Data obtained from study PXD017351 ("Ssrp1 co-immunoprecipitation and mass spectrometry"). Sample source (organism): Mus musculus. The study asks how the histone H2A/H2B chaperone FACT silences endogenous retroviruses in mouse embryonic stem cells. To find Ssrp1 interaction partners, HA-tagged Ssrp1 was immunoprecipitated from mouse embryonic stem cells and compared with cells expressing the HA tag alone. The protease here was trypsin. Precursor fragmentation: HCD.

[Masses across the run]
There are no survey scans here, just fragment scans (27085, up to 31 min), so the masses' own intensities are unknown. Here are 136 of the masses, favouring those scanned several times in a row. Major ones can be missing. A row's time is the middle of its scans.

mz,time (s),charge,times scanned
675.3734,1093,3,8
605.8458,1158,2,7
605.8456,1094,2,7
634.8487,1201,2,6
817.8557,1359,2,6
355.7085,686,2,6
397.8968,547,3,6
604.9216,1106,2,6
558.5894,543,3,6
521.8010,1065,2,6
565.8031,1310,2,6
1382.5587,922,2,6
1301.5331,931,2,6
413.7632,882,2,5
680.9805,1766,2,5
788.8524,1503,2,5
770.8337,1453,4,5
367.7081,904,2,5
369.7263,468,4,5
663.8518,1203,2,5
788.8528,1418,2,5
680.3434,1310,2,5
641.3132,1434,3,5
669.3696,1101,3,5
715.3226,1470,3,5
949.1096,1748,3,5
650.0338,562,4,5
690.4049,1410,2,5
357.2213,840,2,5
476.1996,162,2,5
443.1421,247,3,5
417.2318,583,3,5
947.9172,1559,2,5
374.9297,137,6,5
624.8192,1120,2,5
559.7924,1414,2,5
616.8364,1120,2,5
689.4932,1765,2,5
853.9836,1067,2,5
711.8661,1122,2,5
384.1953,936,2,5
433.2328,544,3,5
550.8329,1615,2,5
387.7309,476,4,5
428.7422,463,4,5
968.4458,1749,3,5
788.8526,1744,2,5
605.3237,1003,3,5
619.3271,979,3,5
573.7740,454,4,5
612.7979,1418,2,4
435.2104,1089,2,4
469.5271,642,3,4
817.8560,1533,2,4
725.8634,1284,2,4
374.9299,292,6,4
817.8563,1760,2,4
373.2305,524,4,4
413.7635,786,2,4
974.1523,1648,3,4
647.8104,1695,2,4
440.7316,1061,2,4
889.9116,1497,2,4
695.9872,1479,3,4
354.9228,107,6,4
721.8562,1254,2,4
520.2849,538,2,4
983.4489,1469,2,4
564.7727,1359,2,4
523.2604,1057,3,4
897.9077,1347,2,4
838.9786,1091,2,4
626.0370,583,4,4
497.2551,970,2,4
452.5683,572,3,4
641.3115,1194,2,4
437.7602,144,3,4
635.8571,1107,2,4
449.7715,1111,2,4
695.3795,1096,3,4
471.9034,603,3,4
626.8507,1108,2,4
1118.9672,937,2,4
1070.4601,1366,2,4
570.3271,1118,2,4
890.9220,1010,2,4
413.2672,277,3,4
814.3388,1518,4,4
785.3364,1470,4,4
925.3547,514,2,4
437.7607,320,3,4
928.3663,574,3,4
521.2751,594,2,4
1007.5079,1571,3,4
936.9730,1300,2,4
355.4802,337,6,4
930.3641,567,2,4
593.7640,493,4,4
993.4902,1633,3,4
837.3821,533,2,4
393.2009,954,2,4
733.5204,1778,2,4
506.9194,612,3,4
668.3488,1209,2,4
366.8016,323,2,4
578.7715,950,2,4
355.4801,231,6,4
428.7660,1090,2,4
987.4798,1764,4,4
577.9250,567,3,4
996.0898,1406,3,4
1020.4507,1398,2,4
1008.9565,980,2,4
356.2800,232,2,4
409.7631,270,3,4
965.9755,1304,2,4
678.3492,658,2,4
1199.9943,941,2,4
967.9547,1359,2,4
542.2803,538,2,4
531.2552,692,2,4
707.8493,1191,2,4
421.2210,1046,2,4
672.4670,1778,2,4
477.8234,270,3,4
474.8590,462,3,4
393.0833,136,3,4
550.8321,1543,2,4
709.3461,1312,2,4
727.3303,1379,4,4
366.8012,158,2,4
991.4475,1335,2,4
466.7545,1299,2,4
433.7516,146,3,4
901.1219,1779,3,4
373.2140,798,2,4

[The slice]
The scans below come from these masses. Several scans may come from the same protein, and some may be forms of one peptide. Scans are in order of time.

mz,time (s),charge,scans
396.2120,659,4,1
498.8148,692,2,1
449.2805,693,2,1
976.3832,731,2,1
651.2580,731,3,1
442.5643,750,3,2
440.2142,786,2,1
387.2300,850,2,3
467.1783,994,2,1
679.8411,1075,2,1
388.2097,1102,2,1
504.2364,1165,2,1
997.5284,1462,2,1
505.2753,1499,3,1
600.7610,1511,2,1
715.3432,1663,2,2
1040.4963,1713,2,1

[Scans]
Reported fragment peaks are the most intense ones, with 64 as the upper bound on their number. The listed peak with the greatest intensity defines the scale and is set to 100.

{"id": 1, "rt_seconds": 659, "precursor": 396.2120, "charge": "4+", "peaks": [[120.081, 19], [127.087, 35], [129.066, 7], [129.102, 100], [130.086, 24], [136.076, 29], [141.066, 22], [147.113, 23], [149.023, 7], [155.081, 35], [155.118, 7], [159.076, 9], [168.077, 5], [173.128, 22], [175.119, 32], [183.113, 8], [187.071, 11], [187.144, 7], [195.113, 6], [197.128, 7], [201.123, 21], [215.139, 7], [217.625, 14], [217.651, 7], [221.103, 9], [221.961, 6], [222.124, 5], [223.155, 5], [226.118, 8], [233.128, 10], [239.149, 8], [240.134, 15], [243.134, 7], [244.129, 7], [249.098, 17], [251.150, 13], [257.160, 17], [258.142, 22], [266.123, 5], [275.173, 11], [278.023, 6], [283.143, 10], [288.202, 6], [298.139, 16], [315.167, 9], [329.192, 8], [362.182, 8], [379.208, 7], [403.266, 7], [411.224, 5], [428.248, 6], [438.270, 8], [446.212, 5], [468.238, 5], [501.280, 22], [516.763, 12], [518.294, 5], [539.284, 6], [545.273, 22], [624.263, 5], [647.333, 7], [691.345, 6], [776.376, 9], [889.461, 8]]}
Sequence: KADIQHLEEDKQK
How sure: secure
Also possible: none in contention
Peak labels:
129.102 y1-18
130.086 y1-17
147.113 y1
183.113 b2-17
257.160 y2-18
258.142 y2-17
275.173 y2
298.139 b3-17
315.167 b3
403.266 y3
411.224 b4-17
428.248 b4
518.294 y4
539.284 b5-17
647.333 y5
776.376 y6
889.461 y7

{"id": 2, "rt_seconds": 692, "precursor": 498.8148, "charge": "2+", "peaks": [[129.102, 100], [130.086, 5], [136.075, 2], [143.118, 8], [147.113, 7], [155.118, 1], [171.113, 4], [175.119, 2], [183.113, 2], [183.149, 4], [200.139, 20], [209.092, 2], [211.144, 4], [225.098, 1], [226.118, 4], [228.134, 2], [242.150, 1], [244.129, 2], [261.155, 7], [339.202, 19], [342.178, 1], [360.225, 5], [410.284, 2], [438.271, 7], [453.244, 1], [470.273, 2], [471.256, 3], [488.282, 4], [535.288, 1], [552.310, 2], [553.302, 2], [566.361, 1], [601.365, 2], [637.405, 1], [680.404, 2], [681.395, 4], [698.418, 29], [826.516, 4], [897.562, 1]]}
Sequence: VAKPLQVNK
How sure: secure
Also possible: none in contention
Peak labels:
129.102 y1-18
130.086 y1-17
143.118 a2
147.113 y1
171.113 b2
244.129 y2-17
261.155 y2
339.202 internal PLQ
342.178 internal QVN
360.225 y3
438.271 internal PLQV
470.273 y4-18
471.256 y4-17
488.282 y4
552.310 internal PLQVN
601.365 y5
637.405 b6
681.395 y6-17
698.418 y6
826.516 y7

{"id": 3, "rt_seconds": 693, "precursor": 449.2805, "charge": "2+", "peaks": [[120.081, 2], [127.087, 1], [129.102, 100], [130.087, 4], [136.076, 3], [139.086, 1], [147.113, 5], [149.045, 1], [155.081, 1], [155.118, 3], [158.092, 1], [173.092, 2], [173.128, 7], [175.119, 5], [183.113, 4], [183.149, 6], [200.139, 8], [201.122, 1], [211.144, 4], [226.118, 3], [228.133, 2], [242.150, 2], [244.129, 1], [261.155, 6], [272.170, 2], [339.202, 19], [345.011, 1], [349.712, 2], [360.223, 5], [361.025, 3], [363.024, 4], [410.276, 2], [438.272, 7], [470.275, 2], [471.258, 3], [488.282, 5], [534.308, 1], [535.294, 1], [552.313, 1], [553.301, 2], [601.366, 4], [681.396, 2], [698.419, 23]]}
Against scan 2, this peptide measures about 99.07 Da lighter. Recurring here: scan 2's y1, y2, y3, y4, y5 and y6.
Sequence: AKPLQVNK
How sure: secure
Also possible: none in contention
Peak labels:
129.102 y1-18
130.087 y1-17
147.113 y1
183.113 b2-17
200.139 b2
244.129 y2-17
261.155 y2
339.202 internal PLQ
349.712 y6^2+
360.223 y3
410.276 b4
438.272 internal PLQV
470.275 y4-18
471.258 y4-17
488.282 y4
552.313 internal PLQVN
601.366 y5
681.396 y6-17
698.419 y6

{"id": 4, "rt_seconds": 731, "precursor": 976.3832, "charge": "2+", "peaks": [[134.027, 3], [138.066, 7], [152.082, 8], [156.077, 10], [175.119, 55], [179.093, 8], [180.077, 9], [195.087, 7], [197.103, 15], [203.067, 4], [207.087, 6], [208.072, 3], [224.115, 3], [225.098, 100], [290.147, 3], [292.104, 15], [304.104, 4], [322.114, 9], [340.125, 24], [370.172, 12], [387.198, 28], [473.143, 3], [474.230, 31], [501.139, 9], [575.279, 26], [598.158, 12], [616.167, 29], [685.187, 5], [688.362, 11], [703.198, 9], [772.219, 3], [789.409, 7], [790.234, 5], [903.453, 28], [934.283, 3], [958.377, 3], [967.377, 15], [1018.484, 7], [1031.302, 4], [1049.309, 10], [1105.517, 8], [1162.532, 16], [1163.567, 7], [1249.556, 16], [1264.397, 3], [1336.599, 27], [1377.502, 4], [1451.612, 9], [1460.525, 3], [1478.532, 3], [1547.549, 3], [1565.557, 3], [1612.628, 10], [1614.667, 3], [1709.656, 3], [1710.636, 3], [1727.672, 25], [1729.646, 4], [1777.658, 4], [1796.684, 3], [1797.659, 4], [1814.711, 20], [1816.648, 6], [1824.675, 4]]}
Sequence: HSDC[+58.0055]DSSGSDNTLTSPDR
How sure: probable
Also possible: none in contention
Peak labels:
175.119 y1
197.103 a2
203.067 internal SD
207.087 b2-18
225.098 b2
290.147 y2
322.114 b3-18
340.125 b3
370.172 y3-17
387.198 y3
473.143 a4
474.230 y4
501.139 b4
575.279 y5
598.158 b5-18
616.167 b5
685.187 b6-18
688.362 y6
703.198 b6
772.219 b7-18
789.409 y7
790.234 b7
903.453 y8
934.283 b9
967.377 prec-18^2+
1018.484 y9
1031.302 b10-18
1049.309 b10
1105.517 y10
1162.532 y11
1249.556 y12
1264.397 b12
1336.599 y13
1451.612 y14
1460.525 b14-18
1478.532 b14
1547.549 b15-18
1565.557 b15
1612.628 y15
1709.656 y16-18
1710.636 y16-17
1727.672 y16
1777.658 b17
1796.684 y17-18
1797.659 y17-17
1814.711 y17

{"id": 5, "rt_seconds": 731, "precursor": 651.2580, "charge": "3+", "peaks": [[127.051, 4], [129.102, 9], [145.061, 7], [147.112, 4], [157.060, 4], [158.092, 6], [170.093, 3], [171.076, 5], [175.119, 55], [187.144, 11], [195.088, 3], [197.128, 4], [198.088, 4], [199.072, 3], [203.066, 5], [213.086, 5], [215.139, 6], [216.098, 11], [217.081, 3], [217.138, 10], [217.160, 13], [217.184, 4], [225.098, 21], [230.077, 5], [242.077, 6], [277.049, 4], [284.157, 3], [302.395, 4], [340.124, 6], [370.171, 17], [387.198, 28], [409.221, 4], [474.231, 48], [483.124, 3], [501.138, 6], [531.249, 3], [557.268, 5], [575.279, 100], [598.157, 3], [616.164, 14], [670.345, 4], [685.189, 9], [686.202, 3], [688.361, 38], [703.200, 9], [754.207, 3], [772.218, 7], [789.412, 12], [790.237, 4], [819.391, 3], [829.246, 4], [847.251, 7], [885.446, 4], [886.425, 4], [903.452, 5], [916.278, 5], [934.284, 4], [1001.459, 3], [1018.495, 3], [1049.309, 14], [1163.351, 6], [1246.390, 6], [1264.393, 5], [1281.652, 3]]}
The same neutral mass as scan 4, at another charge and at about the same time. Recurring here: that scan's b12, y1, y3, y4, y5, y6, y7 and y8.
Sequence: HSDC[+58.0055]DSSGSDNTLTSPDR
How sure: probable
Also possible: none in contention
Peak labels:
127.051 internal SG-18
145.061 internal SG
158.092 y1-17
175.119 y1
187.144 internal TL-28
197.128 internal TL-18
198.088 internal NT-18
203.066 internal SD
213.086 internal PD
215.139 internal TL
216.098 internal NT
225.098 b2
230.077 internal DN
277.049 internal DC[+58.0055]
340.124 b3
370.171 y3-17
387.198 y3
474.231 y4
483.124 b4-18
501.138 b4
557.268 y5-18
575.279 y5
598.157 b5-18
616.164 b5
670.345 y6-18
685.189 b6-18
688.361 y6
703.200 b6
772.218 b7-18
789.412 y7
790.237 b7
829.246 b8-18
847.251 b8
885.446 y8-18
886.425 y8-17
903.452 y8
916.278 b9-18
934.284 b9
1001.459 y9-17
1049.309 b10
1163.351 b11
1246.390 b12-18
1264.393 b12

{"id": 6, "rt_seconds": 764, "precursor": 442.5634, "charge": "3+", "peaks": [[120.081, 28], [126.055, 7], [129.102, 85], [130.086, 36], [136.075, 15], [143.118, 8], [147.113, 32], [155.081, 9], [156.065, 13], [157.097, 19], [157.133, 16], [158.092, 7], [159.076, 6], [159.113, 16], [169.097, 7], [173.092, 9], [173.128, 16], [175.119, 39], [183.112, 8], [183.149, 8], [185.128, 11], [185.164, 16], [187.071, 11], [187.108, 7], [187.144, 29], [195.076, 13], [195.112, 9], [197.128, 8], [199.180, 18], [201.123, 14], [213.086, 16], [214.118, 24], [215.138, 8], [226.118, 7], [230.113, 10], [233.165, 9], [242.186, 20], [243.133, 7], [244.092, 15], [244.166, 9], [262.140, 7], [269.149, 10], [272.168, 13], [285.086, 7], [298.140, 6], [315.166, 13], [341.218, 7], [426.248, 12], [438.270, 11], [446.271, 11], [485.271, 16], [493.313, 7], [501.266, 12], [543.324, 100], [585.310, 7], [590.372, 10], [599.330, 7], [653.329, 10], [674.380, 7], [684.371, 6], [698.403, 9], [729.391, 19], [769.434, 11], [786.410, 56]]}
Against scan 1, this peptide measures about 256.15 Da lighter. Recurring here: that scan's b3 and y1. Shifted by that mass: scan 1's y4 to 262.140 (y2 here).
Sequence: KADIQHLEEDK
How sure: probable
Also possible: none in contention
Peak labels:
129.102 y1-18
130.086 y1-17
147.113 y1
183.112 b2-17
262.140 y2
298.140 b3-17
315.166 b3
Further peaks fit a co-eluting peptide: VGGEPGITR, 2+, precursor 443.24. Ions: b2 157.097, y1 175.119, b3 214.118, y4 446.271, y5 543.324, y7 729.391, y8 786.410

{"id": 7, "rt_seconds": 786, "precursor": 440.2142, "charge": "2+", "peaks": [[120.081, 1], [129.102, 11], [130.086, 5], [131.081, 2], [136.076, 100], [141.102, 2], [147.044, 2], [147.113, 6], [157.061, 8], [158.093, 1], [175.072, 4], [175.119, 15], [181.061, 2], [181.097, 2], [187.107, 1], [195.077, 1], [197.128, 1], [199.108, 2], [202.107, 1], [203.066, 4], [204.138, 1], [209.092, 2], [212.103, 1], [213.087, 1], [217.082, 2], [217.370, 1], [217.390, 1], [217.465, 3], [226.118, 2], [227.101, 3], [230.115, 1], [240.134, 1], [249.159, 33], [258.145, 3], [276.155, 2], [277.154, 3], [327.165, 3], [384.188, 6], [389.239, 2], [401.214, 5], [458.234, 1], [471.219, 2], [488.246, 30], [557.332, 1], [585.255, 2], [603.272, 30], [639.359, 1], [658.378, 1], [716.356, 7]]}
Sequence: YLDSPER
How sure: secure
Also possible: none in contention
Peak labels:
136.076 imm Y
158.093 y1-17
175.072 internal DS-28
175.119 y1
199.108 internal PE-28
203.066 internal DS
209.092 internal PE-18
227.101 internal PE
249.159 a2
277.154 b2
384.188 y3-17
401.214 y3
471.219 y4-17
488.246 y4
603.272 y5
716.356 y6

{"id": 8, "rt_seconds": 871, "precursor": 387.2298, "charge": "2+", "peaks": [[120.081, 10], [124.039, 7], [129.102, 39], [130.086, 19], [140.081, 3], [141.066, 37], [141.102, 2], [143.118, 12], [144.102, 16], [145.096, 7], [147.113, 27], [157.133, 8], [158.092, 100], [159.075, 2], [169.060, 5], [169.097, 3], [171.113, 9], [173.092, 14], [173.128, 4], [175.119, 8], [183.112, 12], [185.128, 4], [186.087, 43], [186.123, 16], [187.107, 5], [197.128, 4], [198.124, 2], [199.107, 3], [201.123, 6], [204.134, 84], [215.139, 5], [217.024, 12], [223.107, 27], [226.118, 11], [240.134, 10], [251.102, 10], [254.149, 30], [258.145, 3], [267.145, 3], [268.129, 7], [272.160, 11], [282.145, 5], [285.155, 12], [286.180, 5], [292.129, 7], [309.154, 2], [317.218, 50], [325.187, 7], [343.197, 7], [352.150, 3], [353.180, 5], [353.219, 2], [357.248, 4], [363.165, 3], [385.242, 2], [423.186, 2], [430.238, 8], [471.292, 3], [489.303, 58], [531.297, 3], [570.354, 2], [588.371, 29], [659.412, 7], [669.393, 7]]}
Sequence: NAVLTQK
How sure: probable
Also possible: none in contention
Peak labels:
129.102 y1-18
130.086 y1-17
147.113 y1
158.092 a2
169.060 b2-17
186.087 b2
258.145 y2-17
267.145 b3-18
268.129 b3-17
285.155 b3
286.180 y5-17^2+
325.187 internal LTQ-18
343.197 internal LTQ
385.242 internal AVLT
471.292 y4-18
489.303 y4
588.371 y5
659.412 y6

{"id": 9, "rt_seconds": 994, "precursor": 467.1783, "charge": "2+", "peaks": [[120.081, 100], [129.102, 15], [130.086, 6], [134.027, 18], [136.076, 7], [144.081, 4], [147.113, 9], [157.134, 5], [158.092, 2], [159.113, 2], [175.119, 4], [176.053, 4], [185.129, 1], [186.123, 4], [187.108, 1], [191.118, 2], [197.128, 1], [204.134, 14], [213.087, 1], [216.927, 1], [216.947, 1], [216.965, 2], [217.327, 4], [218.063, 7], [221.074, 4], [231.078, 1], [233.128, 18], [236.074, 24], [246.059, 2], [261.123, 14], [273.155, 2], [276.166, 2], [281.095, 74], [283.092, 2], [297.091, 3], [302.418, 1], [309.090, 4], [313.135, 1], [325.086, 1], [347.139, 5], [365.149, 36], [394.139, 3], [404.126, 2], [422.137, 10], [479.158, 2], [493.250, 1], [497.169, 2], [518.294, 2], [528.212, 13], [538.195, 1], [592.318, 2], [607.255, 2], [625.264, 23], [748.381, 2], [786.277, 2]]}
Sequence: FC[+58.0055]PYC[+58.0055]GK
How sure: probable
Also possible: none in contention
Peak labels:
120.081 imm F
129.102 y1-18
130.086 y1-17
136.076 imm Y
147.113 y1
186.123 y2-18
187.108 y2-17
204.134 y2
233.128 internal PY-28
261.123 internal PY
281.095 a2
297.091 internal YC[+58.0055]-28
309.090 b2
313.135 y5^2+
325.086 internal YC[+58.0055]
347.139 y3-18
365.149 y3
422.137 internal C[+58.0055]PY
479.158 internal PYC[+58.0055]G
528.212 y4
625.264 y5
786.277 y6

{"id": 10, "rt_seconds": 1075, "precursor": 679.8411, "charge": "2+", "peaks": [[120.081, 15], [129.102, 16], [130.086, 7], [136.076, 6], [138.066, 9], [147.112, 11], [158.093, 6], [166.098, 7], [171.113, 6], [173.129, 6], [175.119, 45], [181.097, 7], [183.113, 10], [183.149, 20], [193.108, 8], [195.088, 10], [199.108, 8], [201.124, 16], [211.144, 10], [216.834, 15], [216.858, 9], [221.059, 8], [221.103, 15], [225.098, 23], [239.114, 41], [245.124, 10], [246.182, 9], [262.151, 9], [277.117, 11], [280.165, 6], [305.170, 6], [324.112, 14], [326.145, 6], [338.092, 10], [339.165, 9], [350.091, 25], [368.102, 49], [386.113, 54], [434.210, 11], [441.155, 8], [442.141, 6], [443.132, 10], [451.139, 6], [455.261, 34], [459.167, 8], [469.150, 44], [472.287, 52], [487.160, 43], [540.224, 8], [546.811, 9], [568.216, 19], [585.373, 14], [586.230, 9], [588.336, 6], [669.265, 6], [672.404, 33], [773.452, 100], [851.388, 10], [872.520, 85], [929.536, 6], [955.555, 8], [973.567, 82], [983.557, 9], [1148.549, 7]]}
Sequence: C[+58.0055]SHTVTSLPLSR
How sure: probable
Also possible: none in contention
Peak labels:
158.093 y1-17
173.129 internal TV-28
175.119 y1
183.113 internal TV-18
183.149 internal LP-28
201.124 internal TV
211.144 internal LP
221.059 a2
221.103 internal HT-18
225.098 internal SH
239.114 internal HT
245.124 y2-17
262.151 y2
326.145 internal SHT
368.102 b3-18
386.113 b3
455.261 y4-17
459.167 a4
469.150 b4-18
472.287 y4
487.160 b4
546.811 y10-18^2+
568.216 b5-18
585.373 y5
586.230 b5
669.265 b6-18
672.404 y6
773.452 y7
872.520 y8
955.555 y9-18
973.567 y9

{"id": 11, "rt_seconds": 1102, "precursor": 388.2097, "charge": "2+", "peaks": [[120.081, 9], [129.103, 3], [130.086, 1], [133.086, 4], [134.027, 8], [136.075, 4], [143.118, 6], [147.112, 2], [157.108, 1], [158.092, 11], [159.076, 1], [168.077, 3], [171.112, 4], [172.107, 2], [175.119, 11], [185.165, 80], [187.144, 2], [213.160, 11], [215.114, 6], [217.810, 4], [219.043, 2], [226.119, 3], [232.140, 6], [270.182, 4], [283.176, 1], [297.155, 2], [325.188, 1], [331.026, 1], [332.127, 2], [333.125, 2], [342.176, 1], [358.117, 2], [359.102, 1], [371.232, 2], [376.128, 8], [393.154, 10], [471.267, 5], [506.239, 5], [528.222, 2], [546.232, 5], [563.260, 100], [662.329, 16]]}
Sequence: LVGLC[+58.0055]GR
How sure: probable
Also possible: none in contention
Peak labels:
143.118 internal GL-28
157.108 y1-18
158.092 y1-17
171.112 internal GL
175.119 y1
185.165 a2
213.160 b2
215.114 y2-17
219.043 internal C[+58.0055]G
232.140 y2
270.182 b3
332.127 internal GLC[+58.0055]
376.128 y3-17
393.154 y3
506.239 y4
546.232 y5-17
563.260 y5
662.329 y6

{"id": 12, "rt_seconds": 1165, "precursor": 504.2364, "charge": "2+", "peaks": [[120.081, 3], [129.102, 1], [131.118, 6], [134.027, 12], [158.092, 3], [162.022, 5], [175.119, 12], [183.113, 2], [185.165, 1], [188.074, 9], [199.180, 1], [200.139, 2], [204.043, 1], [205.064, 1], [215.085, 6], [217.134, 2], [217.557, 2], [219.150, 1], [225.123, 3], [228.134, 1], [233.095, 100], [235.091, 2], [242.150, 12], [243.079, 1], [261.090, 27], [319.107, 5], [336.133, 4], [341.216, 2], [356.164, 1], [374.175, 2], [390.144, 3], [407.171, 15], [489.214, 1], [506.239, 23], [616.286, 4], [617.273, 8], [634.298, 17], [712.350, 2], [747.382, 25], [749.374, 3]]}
Sequence: C[+58.0055]VLQVAC[+58.0055]R
How sure: probable
Also possible: none in contention
Peak labels:
134.027 a1
158.092 y1-17
175.119 y1
200.139 internal QV-28
228.134 internal QV
233.095 a2
242.150 internal LQ
243.079 b2-18
261.090 b2
319.107 y2-17
336.133 y2
341.216 internal VLQ
356.164 b3-18
374.175 b3
390.144 y3-17
407.171 y3
489.214 y4-17
506.239 y4
617.273 y5-17
634.298 y5
747.382 y6

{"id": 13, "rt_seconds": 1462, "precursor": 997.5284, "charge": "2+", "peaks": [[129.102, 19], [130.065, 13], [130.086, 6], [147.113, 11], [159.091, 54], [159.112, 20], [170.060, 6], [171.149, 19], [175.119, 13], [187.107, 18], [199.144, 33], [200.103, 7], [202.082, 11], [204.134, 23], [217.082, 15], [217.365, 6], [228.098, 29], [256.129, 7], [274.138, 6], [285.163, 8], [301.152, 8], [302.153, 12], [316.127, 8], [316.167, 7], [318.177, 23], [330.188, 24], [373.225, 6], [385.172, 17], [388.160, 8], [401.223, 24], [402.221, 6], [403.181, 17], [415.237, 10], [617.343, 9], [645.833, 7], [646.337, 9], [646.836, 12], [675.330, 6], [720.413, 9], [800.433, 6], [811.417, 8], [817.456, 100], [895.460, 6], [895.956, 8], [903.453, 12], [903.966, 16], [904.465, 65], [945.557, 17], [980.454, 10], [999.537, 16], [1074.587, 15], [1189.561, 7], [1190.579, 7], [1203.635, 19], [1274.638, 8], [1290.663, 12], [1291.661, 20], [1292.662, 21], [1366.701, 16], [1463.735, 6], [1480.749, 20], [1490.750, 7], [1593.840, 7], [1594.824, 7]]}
Sequence: VVMALNYEEKPPYATLR
How sure: secure
Also possible: none in contention
Peak labels:
171.149 a2
175.119 y1
199.144 b2
302.153 internal VMA
316.167 internal MAL
330.188 b3
373.225 a4
401.223 b4
415.237 internal VMAL
675.330 y11-17^2+
720.413 y6
800.433 y7-17
817.456 y7
945.557 y8
1074.587 y9
1203.635 y10
1274.638 b11
1366.701 y11
1463.735 y12-17
1480.749 y12
1593.840 y13

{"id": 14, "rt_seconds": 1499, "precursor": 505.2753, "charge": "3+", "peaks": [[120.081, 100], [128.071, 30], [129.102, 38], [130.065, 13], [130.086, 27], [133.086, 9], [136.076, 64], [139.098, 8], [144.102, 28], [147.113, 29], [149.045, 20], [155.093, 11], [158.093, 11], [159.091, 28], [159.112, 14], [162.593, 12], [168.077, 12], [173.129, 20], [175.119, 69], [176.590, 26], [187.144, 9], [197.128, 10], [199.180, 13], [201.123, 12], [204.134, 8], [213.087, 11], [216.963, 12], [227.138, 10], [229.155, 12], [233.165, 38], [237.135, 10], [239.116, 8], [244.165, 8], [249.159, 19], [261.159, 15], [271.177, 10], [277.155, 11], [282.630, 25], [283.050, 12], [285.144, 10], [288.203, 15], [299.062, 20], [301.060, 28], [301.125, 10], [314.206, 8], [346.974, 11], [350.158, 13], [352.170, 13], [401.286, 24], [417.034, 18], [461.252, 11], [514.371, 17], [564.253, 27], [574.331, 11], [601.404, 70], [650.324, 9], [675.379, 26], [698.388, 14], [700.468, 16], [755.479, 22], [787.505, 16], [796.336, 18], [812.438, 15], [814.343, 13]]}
Sequence: LFLYYHTLANTR as its M+2 isotope
How sure: probable
Also possible: none in contention
Peak labels:
120.081 imm F
136.076 imm Y
158.093 y1-17
175.119 y1
233.165 a2
261.159 b2
574.331 y5
675.379 y6
812.438 y7

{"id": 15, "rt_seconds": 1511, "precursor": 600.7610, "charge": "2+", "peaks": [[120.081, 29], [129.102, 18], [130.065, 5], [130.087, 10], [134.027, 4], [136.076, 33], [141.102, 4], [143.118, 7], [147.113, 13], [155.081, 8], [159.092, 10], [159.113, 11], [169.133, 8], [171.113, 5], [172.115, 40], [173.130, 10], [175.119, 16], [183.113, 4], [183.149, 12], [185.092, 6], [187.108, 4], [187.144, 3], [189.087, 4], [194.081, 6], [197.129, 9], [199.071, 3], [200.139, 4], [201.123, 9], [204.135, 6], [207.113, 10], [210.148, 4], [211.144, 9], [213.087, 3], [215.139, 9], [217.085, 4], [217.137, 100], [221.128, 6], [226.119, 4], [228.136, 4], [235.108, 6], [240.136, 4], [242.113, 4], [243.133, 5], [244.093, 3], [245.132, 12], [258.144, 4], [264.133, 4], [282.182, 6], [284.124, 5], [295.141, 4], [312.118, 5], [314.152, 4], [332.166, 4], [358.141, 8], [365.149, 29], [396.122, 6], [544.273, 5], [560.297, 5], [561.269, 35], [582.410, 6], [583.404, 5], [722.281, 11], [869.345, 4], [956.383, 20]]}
Sequence: MISFC[+58.0055]PVC[+58.0055]GK
How sure: probable
Also possible: none in contention
Peak labels:
120.081 imm F
129.102 y1-18
130.087 y1-17
147.113 y1
169.133 internal PV-28
173.130 internal IS-28
183.113 internal IS-18
187.108 y2-17
197.129 internal PV
201.123 internal IS
204.135 y2
207.113 internal SF-28
217.137 a2
235.108 internal SF
245.132 b2
314.152 b3-18
332.166 b3
358.141 internal C[+58.0055]PV
365.149 y3
396.122 internal SFC[+58.0055]
561.269 y5
722.281 y6
869.345 y7
956.383 y8

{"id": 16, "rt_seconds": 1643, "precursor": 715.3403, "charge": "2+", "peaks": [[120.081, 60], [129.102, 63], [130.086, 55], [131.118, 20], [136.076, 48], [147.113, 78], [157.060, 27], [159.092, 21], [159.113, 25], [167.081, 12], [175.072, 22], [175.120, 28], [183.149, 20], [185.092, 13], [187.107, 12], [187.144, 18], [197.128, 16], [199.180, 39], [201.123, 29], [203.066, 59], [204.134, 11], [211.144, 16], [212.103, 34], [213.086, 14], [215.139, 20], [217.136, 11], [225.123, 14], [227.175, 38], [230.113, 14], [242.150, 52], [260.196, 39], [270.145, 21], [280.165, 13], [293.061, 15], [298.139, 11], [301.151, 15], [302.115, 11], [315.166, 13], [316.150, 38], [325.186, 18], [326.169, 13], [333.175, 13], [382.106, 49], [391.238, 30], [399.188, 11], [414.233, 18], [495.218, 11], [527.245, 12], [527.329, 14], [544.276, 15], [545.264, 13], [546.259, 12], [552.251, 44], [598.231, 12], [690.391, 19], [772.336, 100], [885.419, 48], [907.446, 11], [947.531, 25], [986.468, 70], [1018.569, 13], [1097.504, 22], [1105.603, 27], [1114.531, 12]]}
Sequence: SDLQTLGYC[+58.0055]MLK
How sure: probable
Also possible: none in contention
Peak labels:
129.102 y1-18
130.086 y1-17
136.076 imm Y
147.113 y1
175.072 a2
187.144 internal TL-28
197.128 internal TL-18
203.066 b2
212.103 internal QT-18
215.139 internal TL
230.113 internal QT
242.150 internal LQ
260.196 y2
293.061 internal C[+58.0055]M
298.139 b3-18
316.150 b3
382.106 internal GYC[+58.0055]
391.238 y3
527.245 b5-18
552.251 y4
772.336 y6
885.419 y7
986.468 y8
1097.504 y9-17
1114.531 y9

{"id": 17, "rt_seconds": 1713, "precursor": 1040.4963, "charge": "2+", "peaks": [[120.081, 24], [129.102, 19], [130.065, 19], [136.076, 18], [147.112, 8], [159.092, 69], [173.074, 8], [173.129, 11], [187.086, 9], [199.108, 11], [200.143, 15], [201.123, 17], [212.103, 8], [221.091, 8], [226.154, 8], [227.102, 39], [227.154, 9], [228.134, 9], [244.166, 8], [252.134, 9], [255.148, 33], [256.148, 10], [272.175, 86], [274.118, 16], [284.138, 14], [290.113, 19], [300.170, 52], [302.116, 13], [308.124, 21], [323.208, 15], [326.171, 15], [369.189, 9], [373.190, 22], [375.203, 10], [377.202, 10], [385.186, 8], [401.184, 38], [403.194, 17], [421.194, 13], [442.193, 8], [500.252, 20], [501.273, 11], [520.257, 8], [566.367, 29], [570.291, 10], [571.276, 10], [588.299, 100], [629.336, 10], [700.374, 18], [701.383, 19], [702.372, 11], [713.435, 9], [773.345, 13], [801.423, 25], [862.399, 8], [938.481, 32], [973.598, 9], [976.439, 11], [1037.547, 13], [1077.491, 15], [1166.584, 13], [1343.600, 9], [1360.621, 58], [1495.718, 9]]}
Sequence: WLYGSLPWTNC[+58.0055]LPNTEK
How sure: probable
Also possible: none in contention
Peak labels:
129.102 y1-18
136.076 imm Y
147.112 y1
159.092 imm W
173.129 internal SL-28
201.123 internal SL
212.103 internal PN
221.091 internal YG
272.175 a2
284.138 internal PW
290.113 internal YGS-18
300.170 b2
308.124 internal YGS
377.202 y3
385.186 internal PWT
442.193 internal PNTE
520.257 b4
570.291 y5-18
571.276 y5-17
588.299 y5
701.383 y6
862.399 y7
976.439 y8
1077.491 y9
1343.600 y11-17
1360.621 y11

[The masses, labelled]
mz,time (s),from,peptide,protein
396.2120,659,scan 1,KADIQHLEEDKQK,Cep55
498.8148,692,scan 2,VAKPLQVNK,Vrk3
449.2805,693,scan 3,AKPLQVNK,Vrk3
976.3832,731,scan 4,HSDC[+58.0055]DSSGSDNTLTSPDR,Vrk3
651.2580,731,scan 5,HSDC[+58.0055]DSSGSDNTLTSPDR,Vrk3
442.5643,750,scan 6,KADIQHLEEDK,Cep55
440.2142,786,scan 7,YLDSPER,Vrk3
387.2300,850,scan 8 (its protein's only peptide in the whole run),NAVLTQK,Fat3 (rests on one peptide)
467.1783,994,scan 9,FC[+58.0055]PYC[+58.0055]GK,Vrk3
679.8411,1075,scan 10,C[+58.0055]SHTVTSLPLSR,Vrk3
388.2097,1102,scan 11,LVGLC[+58.0055]GR,Vrk3
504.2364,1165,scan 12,C[+58.0055]VLQVAC[+58.0055]R,Vrk3
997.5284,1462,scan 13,VVMALNYEEKPPYATLR,Vrk3
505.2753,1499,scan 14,LFLYYHTLANTR as its M+2 isotope,Samd8
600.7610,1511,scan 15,MISFC[+58.0055]PVC[+58.0055]GK,Vrk3
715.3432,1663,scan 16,SDLQTLGYC[+58.0055]MLK,Vrk3
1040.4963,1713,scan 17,WLYGSLPWTNC[+58.0055]LPNTEK,Vrk3

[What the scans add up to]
- Scans 1 and 6: 2 peptides of Centrosomal protein of 55 kDa (Cep55, Q8BT07). These scans cover residues 287-299 of its 462 residues.
- Scans 2, 3, 4, 5, 7, 9, 10, 11, 12, 13, 15, 16 and 17: 12 peptides of Serine/threonine-protein kinase VRK3 (Vrk3, Q8K3G5). These scans cover residues 1-10, 18-24, 65-94, 200-208, 261-268, 350-378, 386-399 and 413-429 of its 453 residues.